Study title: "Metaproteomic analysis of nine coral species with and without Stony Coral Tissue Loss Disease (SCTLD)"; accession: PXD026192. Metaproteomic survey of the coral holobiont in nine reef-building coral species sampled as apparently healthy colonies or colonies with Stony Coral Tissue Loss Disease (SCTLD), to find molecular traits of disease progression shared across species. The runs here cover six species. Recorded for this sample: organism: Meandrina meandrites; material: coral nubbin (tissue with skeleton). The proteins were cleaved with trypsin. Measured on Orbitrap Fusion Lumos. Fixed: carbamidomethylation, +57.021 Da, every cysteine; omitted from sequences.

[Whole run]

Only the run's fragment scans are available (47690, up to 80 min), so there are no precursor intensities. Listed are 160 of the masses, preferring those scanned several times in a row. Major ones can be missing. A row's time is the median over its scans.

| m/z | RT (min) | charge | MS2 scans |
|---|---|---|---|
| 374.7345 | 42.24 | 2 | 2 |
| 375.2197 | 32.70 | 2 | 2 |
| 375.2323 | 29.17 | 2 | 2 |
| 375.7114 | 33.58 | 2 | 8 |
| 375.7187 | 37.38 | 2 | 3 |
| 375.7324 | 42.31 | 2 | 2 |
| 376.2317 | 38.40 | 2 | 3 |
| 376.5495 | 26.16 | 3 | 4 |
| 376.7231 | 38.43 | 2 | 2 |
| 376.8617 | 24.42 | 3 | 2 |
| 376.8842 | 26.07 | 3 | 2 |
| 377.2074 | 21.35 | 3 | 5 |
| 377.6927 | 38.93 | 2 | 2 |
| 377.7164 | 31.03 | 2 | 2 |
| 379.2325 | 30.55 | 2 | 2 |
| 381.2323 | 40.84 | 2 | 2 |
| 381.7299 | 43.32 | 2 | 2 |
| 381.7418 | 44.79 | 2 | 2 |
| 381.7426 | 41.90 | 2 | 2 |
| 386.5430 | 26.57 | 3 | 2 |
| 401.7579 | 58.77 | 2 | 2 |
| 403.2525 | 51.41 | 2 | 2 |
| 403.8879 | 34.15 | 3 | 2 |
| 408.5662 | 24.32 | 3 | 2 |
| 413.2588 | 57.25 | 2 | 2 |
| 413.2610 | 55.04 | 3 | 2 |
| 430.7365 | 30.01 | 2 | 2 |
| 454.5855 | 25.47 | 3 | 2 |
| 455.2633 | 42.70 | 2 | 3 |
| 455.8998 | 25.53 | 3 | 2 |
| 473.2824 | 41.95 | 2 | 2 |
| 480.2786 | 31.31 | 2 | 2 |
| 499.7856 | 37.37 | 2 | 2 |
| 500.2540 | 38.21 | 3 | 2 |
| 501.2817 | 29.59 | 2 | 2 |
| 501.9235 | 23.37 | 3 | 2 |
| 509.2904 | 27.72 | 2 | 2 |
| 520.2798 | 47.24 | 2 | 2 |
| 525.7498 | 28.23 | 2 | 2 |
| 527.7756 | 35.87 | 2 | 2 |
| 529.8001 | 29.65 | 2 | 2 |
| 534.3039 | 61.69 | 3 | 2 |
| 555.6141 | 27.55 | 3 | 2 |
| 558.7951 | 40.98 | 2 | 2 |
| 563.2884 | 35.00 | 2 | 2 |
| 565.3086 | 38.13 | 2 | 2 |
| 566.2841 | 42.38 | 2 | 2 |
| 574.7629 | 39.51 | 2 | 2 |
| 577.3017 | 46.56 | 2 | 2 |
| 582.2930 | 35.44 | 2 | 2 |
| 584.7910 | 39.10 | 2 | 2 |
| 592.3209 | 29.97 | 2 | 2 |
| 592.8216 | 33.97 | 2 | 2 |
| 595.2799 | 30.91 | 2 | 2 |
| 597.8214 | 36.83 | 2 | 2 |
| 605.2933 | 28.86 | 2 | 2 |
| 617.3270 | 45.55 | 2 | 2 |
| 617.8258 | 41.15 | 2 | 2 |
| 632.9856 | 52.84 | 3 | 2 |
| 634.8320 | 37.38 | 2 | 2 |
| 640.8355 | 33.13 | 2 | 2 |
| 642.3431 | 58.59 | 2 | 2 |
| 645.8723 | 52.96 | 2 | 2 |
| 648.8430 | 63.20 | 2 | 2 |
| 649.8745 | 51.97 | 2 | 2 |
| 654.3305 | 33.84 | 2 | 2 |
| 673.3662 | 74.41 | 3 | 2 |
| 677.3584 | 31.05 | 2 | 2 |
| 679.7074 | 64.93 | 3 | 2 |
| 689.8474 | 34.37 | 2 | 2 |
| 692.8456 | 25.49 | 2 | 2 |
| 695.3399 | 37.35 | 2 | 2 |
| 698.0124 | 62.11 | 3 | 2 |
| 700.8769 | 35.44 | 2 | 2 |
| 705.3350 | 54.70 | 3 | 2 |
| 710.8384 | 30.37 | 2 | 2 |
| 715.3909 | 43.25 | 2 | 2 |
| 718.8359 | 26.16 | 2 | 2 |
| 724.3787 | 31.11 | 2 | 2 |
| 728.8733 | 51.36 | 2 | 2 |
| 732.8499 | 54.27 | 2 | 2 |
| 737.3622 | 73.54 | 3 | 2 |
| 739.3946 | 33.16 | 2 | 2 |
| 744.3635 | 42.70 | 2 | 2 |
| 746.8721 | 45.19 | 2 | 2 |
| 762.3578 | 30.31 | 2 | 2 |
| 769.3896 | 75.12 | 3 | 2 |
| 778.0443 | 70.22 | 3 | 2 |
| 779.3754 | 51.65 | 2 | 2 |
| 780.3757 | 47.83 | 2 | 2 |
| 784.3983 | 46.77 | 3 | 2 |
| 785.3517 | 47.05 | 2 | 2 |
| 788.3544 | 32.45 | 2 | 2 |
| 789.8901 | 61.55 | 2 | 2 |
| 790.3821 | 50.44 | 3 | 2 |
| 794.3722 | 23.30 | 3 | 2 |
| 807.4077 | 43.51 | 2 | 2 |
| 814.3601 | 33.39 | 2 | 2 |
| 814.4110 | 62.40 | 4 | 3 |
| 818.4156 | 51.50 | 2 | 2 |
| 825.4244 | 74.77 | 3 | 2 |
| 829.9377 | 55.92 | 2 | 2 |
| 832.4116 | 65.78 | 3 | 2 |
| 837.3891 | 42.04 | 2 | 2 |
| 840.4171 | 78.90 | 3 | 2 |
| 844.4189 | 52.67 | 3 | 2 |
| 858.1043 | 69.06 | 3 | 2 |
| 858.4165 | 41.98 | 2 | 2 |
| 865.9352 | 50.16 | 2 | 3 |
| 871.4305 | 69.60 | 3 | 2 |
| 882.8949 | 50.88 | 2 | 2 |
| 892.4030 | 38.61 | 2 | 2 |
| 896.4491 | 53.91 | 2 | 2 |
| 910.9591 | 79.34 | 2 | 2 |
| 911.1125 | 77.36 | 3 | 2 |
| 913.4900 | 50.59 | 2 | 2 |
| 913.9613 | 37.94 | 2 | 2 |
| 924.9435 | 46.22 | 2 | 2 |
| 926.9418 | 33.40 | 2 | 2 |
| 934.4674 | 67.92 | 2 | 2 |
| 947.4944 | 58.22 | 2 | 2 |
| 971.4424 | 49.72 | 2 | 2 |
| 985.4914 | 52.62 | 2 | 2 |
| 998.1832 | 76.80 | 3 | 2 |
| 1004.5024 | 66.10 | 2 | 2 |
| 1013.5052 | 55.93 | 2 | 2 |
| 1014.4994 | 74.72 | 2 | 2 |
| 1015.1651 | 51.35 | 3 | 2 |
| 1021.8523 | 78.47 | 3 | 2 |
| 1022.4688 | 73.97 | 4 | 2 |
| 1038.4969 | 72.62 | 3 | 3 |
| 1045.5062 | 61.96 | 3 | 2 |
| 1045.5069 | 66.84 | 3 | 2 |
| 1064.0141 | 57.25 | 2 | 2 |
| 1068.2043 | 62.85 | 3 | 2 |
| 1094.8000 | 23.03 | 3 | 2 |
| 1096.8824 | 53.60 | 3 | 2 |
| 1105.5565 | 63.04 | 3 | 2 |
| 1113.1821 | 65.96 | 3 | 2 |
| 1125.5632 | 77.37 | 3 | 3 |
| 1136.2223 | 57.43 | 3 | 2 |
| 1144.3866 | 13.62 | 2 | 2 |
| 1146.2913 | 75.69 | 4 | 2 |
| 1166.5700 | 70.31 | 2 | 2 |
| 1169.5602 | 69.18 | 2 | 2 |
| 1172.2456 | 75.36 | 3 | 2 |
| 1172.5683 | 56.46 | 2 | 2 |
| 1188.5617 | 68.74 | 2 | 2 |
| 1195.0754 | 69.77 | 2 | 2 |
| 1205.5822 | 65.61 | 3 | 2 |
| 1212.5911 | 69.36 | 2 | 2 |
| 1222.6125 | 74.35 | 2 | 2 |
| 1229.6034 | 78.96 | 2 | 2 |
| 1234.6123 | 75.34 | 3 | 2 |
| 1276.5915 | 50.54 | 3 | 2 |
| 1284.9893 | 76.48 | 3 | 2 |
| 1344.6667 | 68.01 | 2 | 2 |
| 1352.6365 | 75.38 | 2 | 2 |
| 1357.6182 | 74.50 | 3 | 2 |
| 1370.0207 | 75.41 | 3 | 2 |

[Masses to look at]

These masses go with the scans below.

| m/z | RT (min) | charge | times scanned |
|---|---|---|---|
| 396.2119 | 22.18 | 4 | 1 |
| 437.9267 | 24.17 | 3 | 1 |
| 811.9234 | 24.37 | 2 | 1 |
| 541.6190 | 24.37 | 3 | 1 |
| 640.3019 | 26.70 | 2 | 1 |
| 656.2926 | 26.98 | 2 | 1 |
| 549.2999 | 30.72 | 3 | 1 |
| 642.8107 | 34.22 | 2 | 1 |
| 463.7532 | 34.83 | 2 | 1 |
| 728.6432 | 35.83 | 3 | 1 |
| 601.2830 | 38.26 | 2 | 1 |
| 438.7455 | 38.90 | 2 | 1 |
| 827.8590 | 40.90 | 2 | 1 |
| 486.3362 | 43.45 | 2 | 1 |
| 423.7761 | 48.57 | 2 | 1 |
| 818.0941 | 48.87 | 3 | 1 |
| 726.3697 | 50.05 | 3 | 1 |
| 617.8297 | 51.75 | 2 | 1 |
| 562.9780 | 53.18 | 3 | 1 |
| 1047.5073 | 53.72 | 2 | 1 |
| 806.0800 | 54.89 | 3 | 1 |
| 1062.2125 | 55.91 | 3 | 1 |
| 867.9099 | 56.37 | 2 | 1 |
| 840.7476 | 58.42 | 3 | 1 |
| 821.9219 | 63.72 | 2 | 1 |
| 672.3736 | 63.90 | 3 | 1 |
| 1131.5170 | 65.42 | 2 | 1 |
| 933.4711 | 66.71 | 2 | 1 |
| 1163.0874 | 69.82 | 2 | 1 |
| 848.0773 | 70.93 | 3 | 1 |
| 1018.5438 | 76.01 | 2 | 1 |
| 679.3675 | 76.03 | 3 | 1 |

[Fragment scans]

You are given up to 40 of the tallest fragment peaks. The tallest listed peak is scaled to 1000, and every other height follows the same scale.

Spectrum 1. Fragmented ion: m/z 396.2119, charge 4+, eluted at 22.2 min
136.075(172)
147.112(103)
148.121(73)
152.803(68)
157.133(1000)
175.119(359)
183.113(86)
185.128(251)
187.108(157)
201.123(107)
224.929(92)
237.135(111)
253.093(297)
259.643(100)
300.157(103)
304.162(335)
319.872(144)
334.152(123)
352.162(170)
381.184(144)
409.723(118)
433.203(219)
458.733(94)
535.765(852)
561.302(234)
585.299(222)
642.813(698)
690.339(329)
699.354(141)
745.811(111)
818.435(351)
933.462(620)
Assigned peaks: y1 +R (175.119), y2 +E (304.162), y3 +E (433.203), y4 +K (561.302), y5 +E (690.339), y6 +K (818.435), y6²⁺ (409.723), y7 +D (933.462), y8²⁺ +H (535.765), y9²⁺ +V (585.299), y10²⁺ +D (642.813), y11²⁺ +L (699.354), b2 +LA (185.128), a2 (157.133), int. VH (237.135), int. HD (253.093), int. ALD (300.157), int. DVH (352.162)
Best match: LALDVHDKEKEER (99%)

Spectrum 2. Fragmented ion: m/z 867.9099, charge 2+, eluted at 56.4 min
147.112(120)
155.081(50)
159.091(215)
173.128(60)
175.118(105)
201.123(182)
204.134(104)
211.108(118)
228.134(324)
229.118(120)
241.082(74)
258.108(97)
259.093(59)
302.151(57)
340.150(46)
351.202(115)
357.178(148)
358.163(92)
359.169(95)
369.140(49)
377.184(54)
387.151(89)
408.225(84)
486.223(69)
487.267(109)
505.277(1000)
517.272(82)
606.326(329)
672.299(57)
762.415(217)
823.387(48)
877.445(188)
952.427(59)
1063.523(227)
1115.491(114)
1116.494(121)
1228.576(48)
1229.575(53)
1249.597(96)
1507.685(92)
Assigned peaks: y1 +K (147.112), y2 +G (204.134), y3 +F (351.202), y4 +G (408.225), y5 +P (505.277), y6 +T (606.326), y8 +GV (762.415), y9 +D (877.445), y10 +W (1063.523), y11 +W (1249.597), b3 +LQD (357.178), b4 +E (486.223), b5 +W (672.299), b3-NH3 (340.150), int. PG (155.081), int. VT-CO (173.128), int. VT (201.123), int. PGF (302.151), int. PGFG (359.169), imm W (159.091)
Best match: LQDEWWDGVTPGFGK (95%)

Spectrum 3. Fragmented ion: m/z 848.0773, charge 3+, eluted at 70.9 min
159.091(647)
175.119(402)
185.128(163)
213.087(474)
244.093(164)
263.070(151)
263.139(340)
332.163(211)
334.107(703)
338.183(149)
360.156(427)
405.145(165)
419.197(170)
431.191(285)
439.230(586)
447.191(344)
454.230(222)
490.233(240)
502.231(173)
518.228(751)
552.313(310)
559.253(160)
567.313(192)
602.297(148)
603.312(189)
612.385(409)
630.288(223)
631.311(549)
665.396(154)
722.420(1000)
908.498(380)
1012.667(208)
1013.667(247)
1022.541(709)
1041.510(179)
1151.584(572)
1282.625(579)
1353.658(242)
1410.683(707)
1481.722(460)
Assigned peaks: y1 +R (175.119), y2 +Y (338.183), y3 +T (439.230), y4 +I (552.313), y5 +L (665.396), y6 +G (722.420), y7 +W (908.498), y8 +N (1022.541), y9 +E (1151.584), y10 +M (1282.625), y11 +A (1353.658), y12 +G (1410.683), y13 +A (1481.722), b3 +ADM(+15.99) (334.107), b4 +I (447.191), b5 +A (518.228), b6 +I (631.311), b5-CH4SO (454.230), b6-CH4SO (567.313), a4 (419.197), a5 (490.233), a6 (603.312), int. IA (185.128), int. PD (213.087), int. EN (244.093), int. DM(+15.99) (263.070), int. M(+15.99)IA (332.163), int. PDF (360.156), int. PDFA (431.191), int. PDFAA (502.231), int. PDFAAG (559.253), imm W (159.091)
Best match: ADM(+15.99)IAIPDFAAGAMENWGLITYR (99%)

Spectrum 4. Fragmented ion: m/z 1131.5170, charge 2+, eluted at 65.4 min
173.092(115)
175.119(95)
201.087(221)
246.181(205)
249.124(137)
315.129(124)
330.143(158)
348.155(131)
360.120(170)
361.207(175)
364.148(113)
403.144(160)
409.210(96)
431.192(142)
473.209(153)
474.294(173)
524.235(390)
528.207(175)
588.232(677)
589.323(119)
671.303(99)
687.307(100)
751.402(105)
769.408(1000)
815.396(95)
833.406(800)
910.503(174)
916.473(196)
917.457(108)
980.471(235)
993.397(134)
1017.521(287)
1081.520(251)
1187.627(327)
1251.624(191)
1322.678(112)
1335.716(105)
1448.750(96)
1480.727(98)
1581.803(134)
Assigned peaks: y2 +VK (246.181), y3 +D (361.207), y4 +L (474.294), y5 +D (589.323), y7 +PM(+15.99) (833.406), y8 +F (980.471), y9 +T (1081.520), y11 +GI (1251.624), b2 +EA (201.087), b3 +F (348.155), y7-CH4SO (769.408), y7-H2O (815.396), y8-CH4SO (916.473), y9-CH4SO (1017.521), y11-CH4SO (1187.627), b3-H2O (330.143), b4-H2O (431.192), b9-H2O (993.397), a2 (173.092), int. PM(+15.99)D (360.120), int. FTD (364.148), int. TDAD (403.144), int. PM(+15.99)DL (473.209), int. PM(+15.99)DLD (588.232)
Best match: EAFTDADNFGITFPM(+15.99)DLDVK (99%)

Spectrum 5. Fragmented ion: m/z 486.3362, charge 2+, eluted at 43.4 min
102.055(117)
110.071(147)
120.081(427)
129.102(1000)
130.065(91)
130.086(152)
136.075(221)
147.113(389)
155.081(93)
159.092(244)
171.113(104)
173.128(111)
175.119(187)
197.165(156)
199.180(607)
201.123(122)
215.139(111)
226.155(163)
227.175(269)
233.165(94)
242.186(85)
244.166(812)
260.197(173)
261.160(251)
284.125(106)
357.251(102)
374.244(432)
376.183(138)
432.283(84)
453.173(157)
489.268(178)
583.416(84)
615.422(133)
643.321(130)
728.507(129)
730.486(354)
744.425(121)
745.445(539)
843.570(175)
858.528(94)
Assigned peaks: y1 +K (147.113), y2 +P (244.166), y3 +L (357.251), y5 +IL (583.416), y6 +F (730.486), y7 +L (843.570), b2 +KL (242.186), b5 +FIL (615.422), b6 +L (728.507), y1-H2O (129.102), y1-NH3 (130.086), y2-H2O (226.155), int. LFI (374.244), imm F (120.081)
Best match: KLFILLPK (99%)

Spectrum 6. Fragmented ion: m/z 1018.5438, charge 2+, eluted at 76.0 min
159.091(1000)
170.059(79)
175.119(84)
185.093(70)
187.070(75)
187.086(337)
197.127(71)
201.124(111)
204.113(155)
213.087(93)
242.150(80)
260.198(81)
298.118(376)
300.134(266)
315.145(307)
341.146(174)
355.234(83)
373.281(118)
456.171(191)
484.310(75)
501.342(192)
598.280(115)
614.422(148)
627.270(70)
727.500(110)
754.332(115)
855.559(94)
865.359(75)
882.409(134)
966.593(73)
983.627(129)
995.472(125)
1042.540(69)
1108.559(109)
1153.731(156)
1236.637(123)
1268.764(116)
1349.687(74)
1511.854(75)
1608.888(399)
Assigned peaks: y2 +LK (260.198), y3 +L (373.281), y4 +Q (501.342), y5 +I (614.422), y6 +I (727.500), y7 +Q (855.559), y8 +Q (983.627), y10 +GL (1153.731), y11 +D (1268.764), y13 +DQ (1511.854), y14 +P (1608.888), b2 +(+42.01)-AW (300.134), y4-NH3 (484.310), y8-NH3 (966.593), b7-H2O (865.359), int. PD-CO (185.093), int. PD (213.087), int. LQ (242.150), int. WQ (315.145), int. QPD (341.146), int. QII (355.234), int. PDQD (456.171), imm W (159.091)
Best match: (+42.01)-AWQPDQDGLQQIIQLLK (99%)

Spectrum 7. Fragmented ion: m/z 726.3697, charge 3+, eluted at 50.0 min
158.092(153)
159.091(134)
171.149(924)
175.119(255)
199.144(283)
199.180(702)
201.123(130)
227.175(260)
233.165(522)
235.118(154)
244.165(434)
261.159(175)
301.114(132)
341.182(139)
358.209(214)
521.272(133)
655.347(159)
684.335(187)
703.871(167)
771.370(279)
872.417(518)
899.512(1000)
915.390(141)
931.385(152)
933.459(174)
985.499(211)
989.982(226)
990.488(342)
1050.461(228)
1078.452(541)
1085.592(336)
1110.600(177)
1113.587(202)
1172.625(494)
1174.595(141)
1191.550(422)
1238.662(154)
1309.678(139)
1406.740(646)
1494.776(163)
Assigned peaks: y1 +R (175.119), y7 (899.512), y8 +W (1085.592), y9 +S (1172.625), y10 +H (1309.678), y10²⁺ (655.347), y11 +P (1406.740), y11²⁺ (703.871), y17²⁺ (989.982), b2 +VV (199.144), b7 (684.335), b8 +S (771.370), y1-NH3 (158.092), y3-NH3 (358.209), a2 (171.149), int. IS (201.123), int. PH (235.118), int. NGE (301.114), imm W (159.091), y17²⁺ M+1 (990.488)
Best match: VVNGENASPHSWPWQISLR (90%)
Likely interfering peptide: FLDDTHEGYIITSYYNPK, 3+, precursor 726.01. Ions: y2 (244.165), b2 (261.159), y4 (521.272), y7 (872.417), b8 (915.390), y8 (985.499), b9 (1078.452)

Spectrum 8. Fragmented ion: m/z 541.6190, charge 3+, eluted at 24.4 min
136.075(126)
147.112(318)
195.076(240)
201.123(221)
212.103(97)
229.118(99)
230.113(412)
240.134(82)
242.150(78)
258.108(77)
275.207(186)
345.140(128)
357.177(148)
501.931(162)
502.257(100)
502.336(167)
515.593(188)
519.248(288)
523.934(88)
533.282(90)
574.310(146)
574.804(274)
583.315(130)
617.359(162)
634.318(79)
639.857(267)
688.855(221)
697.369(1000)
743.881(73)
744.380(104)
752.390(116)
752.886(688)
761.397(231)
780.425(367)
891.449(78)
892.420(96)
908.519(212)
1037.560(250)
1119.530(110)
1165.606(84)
Assigned peaks: y1 +K (147.112), y2 +K (275.207), y4 +NL (502.336), y5 +D (617.359), y6 +Y (780.425), y7 +K (908.519), y8 +E (1037.560), y9²⁺ +Q (583.315), y10²⁺ +L (639.857), y11²⁺ +D (697.369), y12²⁺ +Q (761.397), b2 +TQ (230.113), b3 +D (345.140), y9-H2O²⁺ (574.310), y9-NH3²⁺ (574.804), y11-NH3²⁺ (688.855), y12-H2O²⁺ (752.390), y12-NH3²⁺ (752.886), b2-H2O (212.103), int. DL-CO (201.123), int. DL (229.118), int. LQ (242.150), int. QE (258.108), int. QDL (357.177), imm Y (136.075)
Best match: TQDLQEKYDNLKK (99%)

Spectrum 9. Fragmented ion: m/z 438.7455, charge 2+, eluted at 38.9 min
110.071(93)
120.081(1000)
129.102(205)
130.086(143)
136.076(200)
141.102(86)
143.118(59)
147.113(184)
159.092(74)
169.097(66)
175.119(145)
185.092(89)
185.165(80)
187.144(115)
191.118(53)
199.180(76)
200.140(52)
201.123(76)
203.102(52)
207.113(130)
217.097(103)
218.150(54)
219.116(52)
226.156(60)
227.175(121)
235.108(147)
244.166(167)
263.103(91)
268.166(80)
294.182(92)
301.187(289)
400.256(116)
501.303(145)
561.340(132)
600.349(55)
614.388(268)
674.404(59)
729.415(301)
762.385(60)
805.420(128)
Assigned peaks: y1 +K (147.113), y2 +P (244.166), y3 +G (301.187), y4 +V (400.256), y5 +T (501.303), y6 +L (614.388), y7 +D (729.415), b2 +FD (263.103), y1-H2O (129.102), y1-NH3 (130.086), y2-H2O (226.156), a2 (235.108), int. TV (201.123), imm F (120.081)
Best match: FDLTVGPK (99%)

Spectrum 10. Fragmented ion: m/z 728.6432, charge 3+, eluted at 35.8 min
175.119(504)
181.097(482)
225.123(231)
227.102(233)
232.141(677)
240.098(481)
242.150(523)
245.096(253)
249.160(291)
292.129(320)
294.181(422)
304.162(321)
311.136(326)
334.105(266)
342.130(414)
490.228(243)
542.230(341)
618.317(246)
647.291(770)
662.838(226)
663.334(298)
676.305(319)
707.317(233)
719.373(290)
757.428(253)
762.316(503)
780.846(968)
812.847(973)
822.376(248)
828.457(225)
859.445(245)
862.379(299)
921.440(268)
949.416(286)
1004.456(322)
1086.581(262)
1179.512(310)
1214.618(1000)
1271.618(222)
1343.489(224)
Assigned peaks: y1 +R (175.119), y2 +G (232.141), y5 +WND (647.291), y6 +D (762.316), y8 +NK (1004.456), y13²⁺ (812.847), y14²⁺ +V (862.379), b2 +M(+15.99)P (245.096), y13-CH4SO²⁺ (780.846), b2-CH4SO (181.097), b5-H2O (542.230)
Best match: M(+15.99)PESVPM(+15.99)DNFNKDWNDGR (90%)

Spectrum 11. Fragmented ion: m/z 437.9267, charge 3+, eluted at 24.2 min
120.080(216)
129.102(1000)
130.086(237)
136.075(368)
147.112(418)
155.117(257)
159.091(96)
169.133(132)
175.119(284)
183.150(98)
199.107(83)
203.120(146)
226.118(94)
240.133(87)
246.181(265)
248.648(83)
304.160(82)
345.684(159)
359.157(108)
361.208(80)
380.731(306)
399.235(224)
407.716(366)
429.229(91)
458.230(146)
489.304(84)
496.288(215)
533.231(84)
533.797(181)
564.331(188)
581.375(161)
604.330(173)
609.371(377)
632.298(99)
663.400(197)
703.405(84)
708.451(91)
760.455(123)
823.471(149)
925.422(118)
Assigned peaks: y1 +K (147.112), y2 +V (246.181), y3 +D (361.208), y4 +K (489.304), y5 +D (604.330), y6 +V (703.405), b3 +IRE (399.235), b4 +P (496.288), b4²⁺ (248.648), b5 +L (609.371), b7 +VD (823.471), b9²⁺ +KD (533.797), y1-H2O (129.102), y1-NH3 (130.086), b4-NH3²⁺ (240.133), a5 (581.375), int. DKD (359.157)
Best match: IREPLVDKDVK (99%)

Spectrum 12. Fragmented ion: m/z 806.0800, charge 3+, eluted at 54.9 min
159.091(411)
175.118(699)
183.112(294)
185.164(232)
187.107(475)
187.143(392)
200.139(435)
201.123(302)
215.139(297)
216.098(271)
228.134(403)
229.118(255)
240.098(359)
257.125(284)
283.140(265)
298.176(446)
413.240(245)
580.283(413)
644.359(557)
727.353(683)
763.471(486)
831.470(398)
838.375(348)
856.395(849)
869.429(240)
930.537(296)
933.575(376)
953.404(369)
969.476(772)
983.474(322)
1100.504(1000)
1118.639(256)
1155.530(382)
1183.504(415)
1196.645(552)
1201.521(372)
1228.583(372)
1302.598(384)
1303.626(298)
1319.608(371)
Assigned peaks: y1 +R (175.118), y4 +NQY (580.283), y5 +F (727.353), y6 +E (856.395), y7 +L (969.476), b8 (831.470), b9 +V (930.537), y6-H2O (838.375)
Best match: KFANTLVGVQQEMLEFNQYR at M+1 (90%)

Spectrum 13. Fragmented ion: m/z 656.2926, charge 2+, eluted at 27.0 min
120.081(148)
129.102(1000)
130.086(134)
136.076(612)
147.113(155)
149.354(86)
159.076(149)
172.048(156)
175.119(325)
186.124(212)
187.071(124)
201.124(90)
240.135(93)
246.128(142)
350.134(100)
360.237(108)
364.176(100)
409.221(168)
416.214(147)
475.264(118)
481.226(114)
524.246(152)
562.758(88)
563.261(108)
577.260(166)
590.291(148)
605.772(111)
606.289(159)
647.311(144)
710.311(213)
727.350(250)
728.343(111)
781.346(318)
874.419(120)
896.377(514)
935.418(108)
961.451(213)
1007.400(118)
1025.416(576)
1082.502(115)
Assigned peaks: y1 +K (147.113), y3 +GR (360.237), y4 +D (475.264), y7 +CCT (896.377), y8 +E (1025.416), b2 +KG (186.124), b4 +TE (416.214), y1-H2O (129.102), y1-NH3 (130.086), y8-H2O (1007.400)
Best match: KGTECCTDGRK (99%)

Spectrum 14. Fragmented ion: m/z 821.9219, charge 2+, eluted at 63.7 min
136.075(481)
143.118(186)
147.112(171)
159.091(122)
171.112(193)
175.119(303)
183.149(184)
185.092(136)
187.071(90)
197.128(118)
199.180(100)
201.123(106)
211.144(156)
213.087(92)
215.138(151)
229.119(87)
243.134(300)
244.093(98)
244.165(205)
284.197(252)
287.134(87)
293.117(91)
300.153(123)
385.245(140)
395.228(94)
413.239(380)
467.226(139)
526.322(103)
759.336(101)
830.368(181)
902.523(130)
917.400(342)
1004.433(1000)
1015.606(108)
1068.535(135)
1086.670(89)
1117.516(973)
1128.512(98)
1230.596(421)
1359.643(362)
Assigned peaks: y1 +R (175.119), y3 +YE (467.226), y5 +YE (759.336), y6 +A (830.368), y7 +S (917.400), y8 +S (1004.433), y9 +I (1117.516), y10 +I (1230.596), y11 +E (1359.643), b2 +GL (171.112), b3 +I (284.197), b4 +E (413.239), b5 +I (526.322), y2-NH3 (287.134), b4-H2O (395.228), a2 (143.118), a4 (385.245), int. IS (201.123), int. IE-CO (215.138), int. IE (243.134), imm Y (136.075)
Best match: GLIEIISSAYEYER (99%)

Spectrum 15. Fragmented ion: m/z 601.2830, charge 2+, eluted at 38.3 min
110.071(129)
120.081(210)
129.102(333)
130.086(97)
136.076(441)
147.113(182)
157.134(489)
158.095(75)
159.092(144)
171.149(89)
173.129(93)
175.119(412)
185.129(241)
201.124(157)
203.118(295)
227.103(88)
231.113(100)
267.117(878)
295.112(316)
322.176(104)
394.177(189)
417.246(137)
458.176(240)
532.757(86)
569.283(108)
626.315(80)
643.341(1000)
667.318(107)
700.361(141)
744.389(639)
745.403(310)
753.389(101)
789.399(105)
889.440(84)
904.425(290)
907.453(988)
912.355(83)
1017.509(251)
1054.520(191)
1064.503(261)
Assigned peaks: y1 +R (175.119), y3 +IE (417.246), y5 +PE (643.341), y5²⁺ (322.176), y6 +T (744.389), y7 +Y (907.453), b2 +MY (295.112), b3 +Y (458.176), y1-NH3 (158.095), y5-NH3 (626.315), y7-H2O (889.440), a2 (267.117), int. PE (227.103), imm Y (136.076)
Best match: MYYTPEIER (99%)

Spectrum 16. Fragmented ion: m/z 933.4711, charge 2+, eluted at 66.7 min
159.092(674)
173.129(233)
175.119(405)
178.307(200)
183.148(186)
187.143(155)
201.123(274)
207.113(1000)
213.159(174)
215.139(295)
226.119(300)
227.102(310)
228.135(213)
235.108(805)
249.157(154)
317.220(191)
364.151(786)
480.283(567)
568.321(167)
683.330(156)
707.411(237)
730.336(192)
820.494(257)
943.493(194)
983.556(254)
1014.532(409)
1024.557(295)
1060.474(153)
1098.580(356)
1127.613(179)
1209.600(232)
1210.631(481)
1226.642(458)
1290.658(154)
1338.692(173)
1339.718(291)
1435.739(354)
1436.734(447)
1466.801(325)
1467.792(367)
Assigned peaks: y3 +GLK (317.220), y4 +Y (480.283), y6 +NI (707.411), y7 +I (820.494), y8 +Y (983.556), y9 +D (1098.580), y10 +Q (1226.642), y11 +I (1339.718), b2 +SF (235.108), b3 +E (364.151), a2 (207.113), int. IN (228.135)
Best match: SFEYIQDYINIYGLK (99%)
Likely interfering peptide: DSLNPQWNTGALFFVR, 2+, precursor 932.97. Ions: y1 (175.119), y4 (568.321), y9 (1024.557), y10 (1210.631), y11 (1338.692)

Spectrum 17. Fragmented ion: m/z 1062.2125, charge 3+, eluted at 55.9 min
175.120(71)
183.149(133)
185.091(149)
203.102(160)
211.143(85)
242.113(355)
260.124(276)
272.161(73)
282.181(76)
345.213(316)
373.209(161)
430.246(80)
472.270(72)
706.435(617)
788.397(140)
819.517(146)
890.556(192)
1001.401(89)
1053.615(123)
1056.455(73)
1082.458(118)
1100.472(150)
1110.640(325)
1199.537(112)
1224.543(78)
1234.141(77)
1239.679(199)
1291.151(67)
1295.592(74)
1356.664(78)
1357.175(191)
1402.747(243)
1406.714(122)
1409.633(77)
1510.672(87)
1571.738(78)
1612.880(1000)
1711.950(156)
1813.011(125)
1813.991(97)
Assigned peaks: nothing assigned
Best match: unidentified
Seems to contain ions of: TTGIVMDSGDGVTHTVPIYEGYALPHAILR, 3+, precursor 1061.88. Ions: y1 (175.120), b2 (203.102), b3 (260.124), b4 (373.209), y6 (706.435), y7 (819.517), y8 (890.556), y9 (1053.615), y10 (1110.640), y11 (1239.679), y12 (1402.747), b16 (1571.738), y14 (1612.880), y15 (1711.950), y16 (1813.011)

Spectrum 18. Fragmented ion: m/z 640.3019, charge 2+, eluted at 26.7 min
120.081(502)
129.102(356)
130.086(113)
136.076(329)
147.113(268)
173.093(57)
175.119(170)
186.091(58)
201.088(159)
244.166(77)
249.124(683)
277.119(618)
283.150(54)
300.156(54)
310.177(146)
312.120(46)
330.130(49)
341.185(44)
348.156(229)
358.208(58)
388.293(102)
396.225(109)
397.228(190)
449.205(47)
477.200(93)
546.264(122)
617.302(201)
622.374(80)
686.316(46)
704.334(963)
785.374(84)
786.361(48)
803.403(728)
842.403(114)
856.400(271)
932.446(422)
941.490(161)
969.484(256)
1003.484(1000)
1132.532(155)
Assigned peaks: y1 +R (175.119), y4 +NQE (546.264), y5 +A (617.302), y6 +S (704.334), y7 +V (803.403), y8 +E (932.446), y9 +A (1003.484), y10 +E (1132.532), b2 +FE (277.119), b3 +A (348.156), b4 +E (477.200), a2 (249.124), a4 (449.205), int. EA-CO (173.093), int. EA (201.088), int. AEV (300.156), int. EAE-H2O (312.120), int. EAE (330.130), imm F (120.081)
Best match: FEAEVSANQER (99%)

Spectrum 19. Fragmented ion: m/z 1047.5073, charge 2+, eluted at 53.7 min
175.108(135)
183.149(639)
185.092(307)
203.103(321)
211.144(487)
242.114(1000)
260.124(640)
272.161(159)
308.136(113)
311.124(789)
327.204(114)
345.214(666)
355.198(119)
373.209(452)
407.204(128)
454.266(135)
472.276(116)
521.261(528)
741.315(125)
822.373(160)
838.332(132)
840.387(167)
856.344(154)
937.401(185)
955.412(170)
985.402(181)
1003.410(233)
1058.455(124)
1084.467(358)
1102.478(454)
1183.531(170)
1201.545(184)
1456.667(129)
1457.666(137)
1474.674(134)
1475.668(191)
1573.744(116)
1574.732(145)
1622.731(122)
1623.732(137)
Assigned peaks: y2 +YE (311.124), y4 +PI (521.261), y14 (1475.668), y15 +F (1622.731), b2 +TT (203.103), b3 +G (260.124), b4 +I (373.209), b5 +V (472.276), b15 (1474.674), b16 +V (1573.744), y14-H2O (1457.666), b2-H2O (185.092), b3-H2O (242.114), b4-H2O (355.198), b5-H2O (454.266), b15-H2O (1456.667), a2 (175.108), a4 (345.214), int. PI-CO (183.149), int. PI (211.144), int. TGI (272.161), y15 M+1 (1623.732)
Best match: TTGIVFDSGDGVSHTVPIYE (90%)

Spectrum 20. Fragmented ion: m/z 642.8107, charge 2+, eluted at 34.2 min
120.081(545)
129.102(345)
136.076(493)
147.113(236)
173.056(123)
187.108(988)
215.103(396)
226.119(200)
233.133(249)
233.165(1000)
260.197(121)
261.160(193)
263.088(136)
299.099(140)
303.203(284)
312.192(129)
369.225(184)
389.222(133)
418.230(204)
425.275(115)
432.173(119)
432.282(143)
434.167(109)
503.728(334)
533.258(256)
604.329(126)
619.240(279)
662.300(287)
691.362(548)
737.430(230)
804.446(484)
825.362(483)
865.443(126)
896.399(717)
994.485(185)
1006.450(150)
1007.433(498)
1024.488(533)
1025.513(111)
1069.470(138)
Assigned peaks: y1 +K (147.113), y2 +L (260.197), y5 +SQE (604.329), y6 +S (691.362), y7 +I (804.446), b2 +DG (173.056), y1-H2O (129.102), b4-H2O (299.099), imm Y (136.076)
Best match: DGSGYISSQELK at M+1 (99%)

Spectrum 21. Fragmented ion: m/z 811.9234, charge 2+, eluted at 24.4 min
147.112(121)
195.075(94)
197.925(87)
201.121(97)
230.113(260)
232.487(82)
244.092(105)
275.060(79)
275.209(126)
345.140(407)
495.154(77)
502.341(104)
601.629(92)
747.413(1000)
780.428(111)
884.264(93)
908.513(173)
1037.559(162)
The same neutral mass as scan 8, in a different charge state and at about the same time. Recurring here: scan 8's b2, b3, y1, y2, y4, y6, y7 and y8.
Assigned peaks: y1 +K (147.112), y2 +K (275.209), y4 +NL (502.341), y6 +YD (780.428), y7 +K (908.513), y8 +E (1037.559), b2 +TQ (230.113), b3 +D (345.140), int. QD (244.092)
Best match: TQDLQEKYDNLKK (99%)

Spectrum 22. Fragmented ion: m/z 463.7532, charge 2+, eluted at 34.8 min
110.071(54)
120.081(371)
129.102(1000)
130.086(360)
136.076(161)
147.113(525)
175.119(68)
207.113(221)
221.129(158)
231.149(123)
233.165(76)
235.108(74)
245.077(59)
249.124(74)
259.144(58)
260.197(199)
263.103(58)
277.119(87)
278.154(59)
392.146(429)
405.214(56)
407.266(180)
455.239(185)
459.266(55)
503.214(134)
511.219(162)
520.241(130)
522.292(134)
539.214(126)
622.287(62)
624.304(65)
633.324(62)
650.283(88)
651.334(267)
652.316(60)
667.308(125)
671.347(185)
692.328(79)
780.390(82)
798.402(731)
Assigned peaks: y1 +K (147.113), y2 +L (260.197), y3 +F (407.266), y4 +D (522.292), y5 +E (651.334), y6 +F (798.402), b3 +KFE (405.214), b4 +D (520.241), b5 +F (667.308), b6 +L (780.390), y1-H2O (129.102), y1-NH3 (130.086), y5-H2O (633.324), b2-NH3 (259.144), b4-NH3 (503.214), b5-NH3 (650.283), parent-NH3²⁺ (455.239), int. DF-CO (235.108), int. ED (245.077), int. FE-CO (249.124), int. DF (263.103), int. FE (277.119), int. FED (392.146), int. FEDF (539.214), imm F (120.081)
Best match: KFEDFLK (99%)

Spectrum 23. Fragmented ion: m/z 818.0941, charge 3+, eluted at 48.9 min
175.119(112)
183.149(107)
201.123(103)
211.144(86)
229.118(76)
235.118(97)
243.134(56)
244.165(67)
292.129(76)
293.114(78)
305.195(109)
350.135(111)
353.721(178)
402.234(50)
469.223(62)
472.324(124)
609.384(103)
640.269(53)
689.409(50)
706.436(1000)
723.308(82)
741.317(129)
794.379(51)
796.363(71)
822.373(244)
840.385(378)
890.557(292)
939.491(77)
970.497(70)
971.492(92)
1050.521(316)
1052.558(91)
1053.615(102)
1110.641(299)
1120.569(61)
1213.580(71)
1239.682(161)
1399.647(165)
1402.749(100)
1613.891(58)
Assigned peaks: y1 +R (175.119), y4 +AIL (472.324), y5 +H (609.384), y5²⁺ (305.195), y6 +P (706.436), y6²⁺ (353.721), y8 +AL (890.557), y9 +Y (1053.615), y10 +G (1110.641), y11 +E (1239.682), y12 +Y (1402.749), b7 (640.269), b8 +T (741.317), b9 +V (840.385), b10²⁺ +P (469.223), b11 +I (1050.521), b12 +Y (1213.580), b14 +EG (1399.647), y6-NH3 (689.409), b8-H2O (723.308), b9-H2O (822.373), int. PI-CO (183.149), int. TV (201.123), int. PI (211.144), int. PH (235.118), int. GYA (292.129), int. YE (293.114), int. YEG (350.135)
Best match: SGDGVSHTVPIYEGYALPHAILR (50%) or SGDGVSHTVPIYEGYALPHAIIR (50%)
These differ only by I and L, which have the same mass.

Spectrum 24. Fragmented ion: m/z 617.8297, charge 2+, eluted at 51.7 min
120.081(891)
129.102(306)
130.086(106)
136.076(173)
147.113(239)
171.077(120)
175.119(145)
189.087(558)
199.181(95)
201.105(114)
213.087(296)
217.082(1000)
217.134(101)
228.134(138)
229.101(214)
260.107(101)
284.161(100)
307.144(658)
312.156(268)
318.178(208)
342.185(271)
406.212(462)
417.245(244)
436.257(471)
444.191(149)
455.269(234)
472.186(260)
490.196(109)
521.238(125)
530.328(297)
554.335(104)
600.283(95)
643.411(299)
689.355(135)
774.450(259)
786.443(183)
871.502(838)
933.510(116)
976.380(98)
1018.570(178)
Assigned peaks: y1 +K (147.113), y3 +GN (318.178), y4 +V (417.245), y5 +L (530.328), y6 +I (643.411), y7 +M (774.450), y8 +P (871.502), y8²⁺ (436.257), y9 +F (1018.570), b2 +SE (217.082), y1-H2O (129.102), y1-NH3 (130.086), a2 (189.087), int. PM-CO (201.105), int. PM (229.101), int. PMI (342.185), int. PMIL (455.269), int. PMILV (554.335), imm F (120.081)
Best match: SEFPMILVGNK (99%)

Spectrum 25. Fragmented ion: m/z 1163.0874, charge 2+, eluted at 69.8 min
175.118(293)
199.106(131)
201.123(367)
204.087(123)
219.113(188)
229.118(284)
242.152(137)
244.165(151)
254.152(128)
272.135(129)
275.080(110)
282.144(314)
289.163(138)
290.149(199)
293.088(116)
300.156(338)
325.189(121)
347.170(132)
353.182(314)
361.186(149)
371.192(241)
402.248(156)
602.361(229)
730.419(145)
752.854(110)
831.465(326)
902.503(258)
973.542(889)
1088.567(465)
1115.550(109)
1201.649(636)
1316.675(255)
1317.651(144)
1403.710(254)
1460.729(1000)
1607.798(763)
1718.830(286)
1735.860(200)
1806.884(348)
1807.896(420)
Assigned peaks: nothing assigned
Best match: not identified
Seems to contain ions of: EVAAFAQFGSDLDAATQSLLNR, 2+, precursor 1162.58. Ions: y1 (175.118), b2 (229.118), y2 (289.163), b3 (300.156), b4 (371.192), y3 (402.248), y5 (602.361), y6 (730.419), y7 (831.465), y8 (902.503), y9 (973.542), y10 (1088.567), y11 (1201.649), y12 (1316.675), y13 (1403.710), y14 (1460.729), y15 (1607.798), y16 (1735.860)

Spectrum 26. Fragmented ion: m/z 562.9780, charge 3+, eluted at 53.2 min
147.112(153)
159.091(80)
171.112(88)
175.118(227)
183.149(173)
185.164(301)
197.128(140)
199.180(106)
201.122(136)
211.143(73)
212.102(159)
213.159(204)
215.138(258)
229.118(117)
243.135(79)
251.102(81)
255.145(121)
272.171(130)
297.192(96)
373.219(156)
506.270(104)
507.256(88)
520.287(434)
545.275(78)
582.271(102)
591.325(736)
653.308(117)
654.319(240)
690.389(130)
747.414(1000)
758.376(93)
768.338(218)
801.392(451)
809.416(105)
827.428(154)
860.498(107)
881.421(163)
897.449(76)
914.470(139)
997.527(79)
Assigned peaks: y1 +R (175.118), y2 +P (272.171), y3 +T (373.219), y4 +F (520.287), y5 +A (591.325), y6 +V (690.389), y7 +G (747.414), y8 +L (860.498), b2 +LV (213.159), b8 (827.428), b10 +LG (997.527), y2-NH3 (255.145), b8-H2O (809.416), a2 (185.164), int. LG (171.112), int. TL-H2O (197.128), int. TL (215.138)
Best match: LVLNGDNTLGVAFTPR (99%)
Likely interfering peptide: GGPLFFSSWK, 2+, precursor 563.29. Ions: y1 (147.112), b3 (212.102), y4 (507.256), y5 (654.319), y6 (801.392), y7 (914.470)

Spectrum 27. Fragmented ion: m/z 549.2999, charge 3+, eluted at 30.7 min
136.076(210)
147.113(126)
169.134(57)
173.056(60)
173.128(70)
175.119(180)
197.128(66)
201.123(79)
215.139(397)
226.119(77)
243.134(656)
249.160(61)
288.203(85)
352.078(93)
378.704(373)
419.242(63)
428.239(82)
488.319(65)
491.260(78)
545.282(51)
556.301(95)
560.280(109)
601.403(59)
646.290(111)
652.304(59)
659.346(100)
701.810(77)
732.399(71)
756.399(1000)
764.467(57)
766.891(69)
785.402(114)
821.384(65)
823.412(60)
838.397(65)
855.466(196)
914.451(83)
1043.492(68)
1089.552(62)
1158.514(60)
Assigned peaks: y1 +R (175.119), y6 (732.399), y9 +DEL (1089.552), y9²⁺ (545.282), y13²⁺ (766.891), b2 +LS (201.123), a2 (173.128)
Best match: LSDKIDELSNKVER (90%)

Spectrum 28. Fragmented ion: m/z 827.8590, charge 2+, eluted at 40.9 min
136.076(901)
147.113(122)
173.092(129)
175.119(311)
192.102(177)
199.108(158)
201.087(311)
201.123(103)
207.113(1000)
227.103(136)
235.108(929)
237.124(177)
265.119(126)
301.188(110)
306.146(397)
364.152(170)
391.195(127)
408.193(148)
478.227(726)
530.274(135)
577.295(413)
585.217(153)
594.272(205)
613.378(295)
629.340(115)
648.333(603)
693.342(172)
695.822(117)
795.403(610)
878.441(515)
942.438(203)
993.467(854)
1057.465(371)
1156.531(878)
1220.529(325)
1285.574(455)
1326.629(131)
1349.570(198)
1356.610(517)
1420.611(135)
Assigned peaks: y1 +R (175.119), y3 +SE (391.195), y4 +S (478.227), y5 +V (577.295), y8 +MFS (942.438), y9 +D (1057.465), y10 +Y (1220.529), y11 +E (1349.570), y12 +A (1420.611), b2 +AY (235.108), b3 +A (306.146), a2 (207.113), int. AE-CO (173.092), int. AE (201.087), int. YAE (364.152), imm Y (136.076)
Best match: AYAEYDMFSVSSER (99%)

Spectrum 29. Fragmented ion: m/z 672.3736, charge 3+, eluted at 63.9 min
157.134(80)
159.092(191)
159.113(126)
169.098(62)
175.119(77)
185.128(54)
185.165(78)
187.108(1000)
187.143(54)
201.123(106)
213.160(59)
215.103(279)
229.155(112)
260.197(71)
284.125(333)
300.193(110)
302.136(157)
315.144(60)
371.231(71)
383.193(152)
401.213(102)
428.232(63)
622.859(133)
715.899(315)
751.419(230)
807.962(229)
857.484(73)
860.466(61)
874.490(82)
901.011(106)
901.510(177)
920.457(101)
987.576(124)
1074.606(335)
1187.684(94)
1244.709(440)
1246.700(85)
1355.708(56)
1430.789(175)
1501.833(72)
Assigned peaks: y2 +IK (260.197), y7 (874.490), y8 +L (987.576), y9 +S (1074.606), y10 +L (1187.684), y11 +G (1244.709), y11²⁺ (622.859), y12 +W (1430.789), y12²⁺ (715.899), y13 +A (1501.833), y13²⁺ (751.419), y14²⁺ +I (807.962), y15²⁺ +V (857.484), y16²⁺ +S (901.011), b2 +DV (215.103), b3 +S (302.136), b3-H2O (284.125), b4-H2O (383.193), a2 (187.108), int. IA-CO (157.134), int. IA (185.128), int. VI-CO (185.165), int. LS (201.123), int. VI (213.160), int. SVI (300.193), int. AWG (315.144), int. SVIA (371.231), int. IAWG (428.232), imm W (159.092), y16²⁺ M+1 (901.510)
Best match: DVSVIAWGLSLERPTMIK (99%)

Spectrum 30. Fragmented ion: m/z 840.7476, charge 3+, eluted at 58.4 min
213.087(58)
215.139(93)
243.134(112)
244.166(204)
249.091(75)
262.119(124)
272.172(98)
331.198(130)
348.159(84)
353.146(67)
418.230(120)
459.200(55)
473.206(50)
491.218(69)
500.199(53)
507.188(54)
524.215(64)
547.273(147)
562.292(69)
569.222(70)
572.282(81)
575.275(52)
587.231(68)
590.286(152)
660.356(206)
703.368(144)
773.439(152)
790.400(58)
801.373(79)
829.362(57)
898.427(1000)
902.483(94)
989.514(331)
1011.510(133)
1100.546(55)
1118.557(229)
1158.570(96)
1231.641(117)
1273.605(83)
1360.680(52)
Assigned peaks: y2 +PK (244.166), y3 +S (331.198), y10 (1118.557), y11 +L (1231.641), y12 +E (1360.680), b2 +LE (243.134), b4 +TM(+15.99) (491.218), b5 +V (590.286), b6 +I (703.368), b7 +S (790.400), y10-H2O (1100.546), b4-H2O (473.206), a2 (215.139), a5 (562.292), int. TM(+15.99)V (348.159), int. PDGTE (500.199)
Best match: LETM(+15.99)VISPDGTELDSEIIETSPK (90%)

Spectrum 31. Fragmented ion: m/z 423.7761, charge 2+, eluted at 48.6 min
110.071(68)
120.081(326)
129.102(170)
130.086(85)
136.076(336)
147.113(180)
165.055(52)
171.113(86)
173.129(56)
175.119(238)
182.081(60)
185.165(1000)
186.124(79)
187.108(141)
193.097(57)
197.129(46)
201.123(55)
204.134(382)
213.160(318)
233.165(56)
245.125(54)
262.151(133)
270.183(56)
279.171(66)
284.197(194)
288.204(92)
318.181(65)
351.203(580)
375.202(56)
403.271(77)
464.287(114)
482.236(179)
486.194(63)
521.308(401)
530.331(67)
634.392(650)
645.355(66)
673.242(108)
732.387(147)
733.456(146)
Assigned peaks: y1 +K (147.113), y2 +G (204.134), y3 +F (351.203), y4 +L (464.287), y5 +G (521.308), y6 +I (634.392), y7 +V (733.456), b2 +IV (213.160), y1-H2O (129.102), y1-NH3 (130.086), y2-H2O (186.124), y2-NH3 (187.108), a2 (185.165), int. IG (171.113), int. VIG (270.183), int. IGL (284.197), int. GLF (318.181), int. GLFG (375.202), imm F (120.081)
Best match: IVIGLFGK (99%)

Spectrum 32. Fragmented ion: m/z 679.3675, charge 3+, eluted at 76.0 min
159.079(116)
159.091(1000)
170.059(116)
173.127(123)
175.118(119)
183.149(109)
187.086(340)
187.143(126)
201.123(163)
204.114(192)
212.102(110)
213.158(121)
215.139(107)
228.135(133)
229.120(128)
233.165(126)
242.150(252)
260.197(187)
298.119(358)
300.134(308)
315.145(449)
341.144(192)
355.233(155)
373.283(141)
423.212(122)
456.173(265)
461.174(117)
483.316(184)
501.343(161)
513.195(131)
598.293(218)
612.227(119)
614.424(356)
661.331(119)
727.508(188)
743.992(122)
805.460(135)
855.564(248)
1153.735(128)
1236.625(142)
Same neutral mass as scan 6, at another charge and at about the same time. The peaks in common include that scan's b2, y2, y3, y4, y5, y6, y7 and y10.
Assigned peaks: y2 +LK (260.197), y3 +L (373.283), y3²⁺ (187.143), y4 +Q (501.343), y5 +I (614.424), y6 +I (727.508), y7 +Q (855.564), y10 +GLQ (1153.735), b2 +(+42.01)-AW (300.134), int. QPD (341.144), int. QII (355.233), int. PDQD (456.173), int. PDQDG (513.195), imm W (159.091)
Best match: (+42.01)-AWQPDQDGLQQIIQLLK (99%)

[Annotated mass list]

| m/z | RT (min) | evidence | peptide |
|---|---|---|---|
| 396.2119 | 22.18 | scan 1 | LALDVHDKEKEER |
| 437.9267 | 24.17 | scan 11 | IREPLVDKDVK |
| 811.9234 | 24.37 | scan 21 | TQDLQEKYDNLKK |
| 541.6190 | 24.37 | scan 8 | TQDLQEKYDNLKK |
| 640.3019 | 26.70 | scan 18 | FEAEVSANQER |
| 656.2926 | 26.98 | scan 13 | KGTECCTDGRK |
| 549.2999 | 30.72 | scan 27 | LSDKIDELSNKVER |
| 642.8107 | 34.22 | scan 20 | DGSGYISSQELK at M+1 |
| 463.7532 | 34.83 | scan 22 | KFEDFLK |
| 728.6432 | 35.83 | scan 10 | M(+15.99)PESVPM(+15.99)DNFNKDWNDGR |
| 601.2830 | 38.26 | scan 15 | MYYTPEIER |
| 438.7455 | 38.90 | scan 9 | FDLTVGPK |
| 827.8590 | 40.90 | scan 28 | AYAEYDMFSVSSER |
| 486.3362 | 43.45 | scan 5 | KLFILLPK |
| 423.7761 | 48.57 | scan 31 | IVIGLFGK |
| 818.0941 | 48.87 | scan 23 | SGDGVSHTVPIYEGYALPHAILR (I or L uncertain) |
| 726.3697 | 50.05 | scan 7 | VVNGENASPHSWPWQISLR |
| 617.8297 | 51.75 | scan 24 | SEFPMILVGNK |
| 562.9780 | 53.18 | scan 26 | LVLNGDNTLGVAFTPR |
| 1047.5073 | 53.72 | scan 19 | TTGIVFDSGDGVSHTVPIYE |
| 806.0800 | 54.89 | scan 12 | KFANTLVGVQQEMLEFNQYR at M+1 |
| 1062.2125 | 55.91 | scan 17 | not assigned |
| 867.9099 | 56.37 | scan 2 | LQDEWWDGVTPGFGK |
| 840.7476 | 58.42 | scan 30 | LETM(+15.99)VISPDGTELDSEIIETSPK |
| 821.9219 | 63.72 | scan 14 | GLIEIISSAYEYER |
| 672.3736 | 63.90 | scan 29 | DVSVIAWGLSLERPTMIK |
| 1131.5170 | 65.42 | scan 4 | EAFTDADNFGITFPM(+15.99)DLDVK |
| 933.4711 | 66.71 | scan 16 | SFEYIQDYINIYGLK |
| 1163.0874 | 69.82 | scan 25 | not assigned |
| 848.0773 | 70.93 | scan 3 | ADM(+15.99)IAIPDFAAGAMENWGLITYR |
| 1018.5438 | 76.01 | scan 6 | (+42.01)-AWQPDQDGLQQIIQLLK |
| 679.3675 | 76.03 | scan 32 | (+42.01)-AWQPDQDGLQQIIQLLK |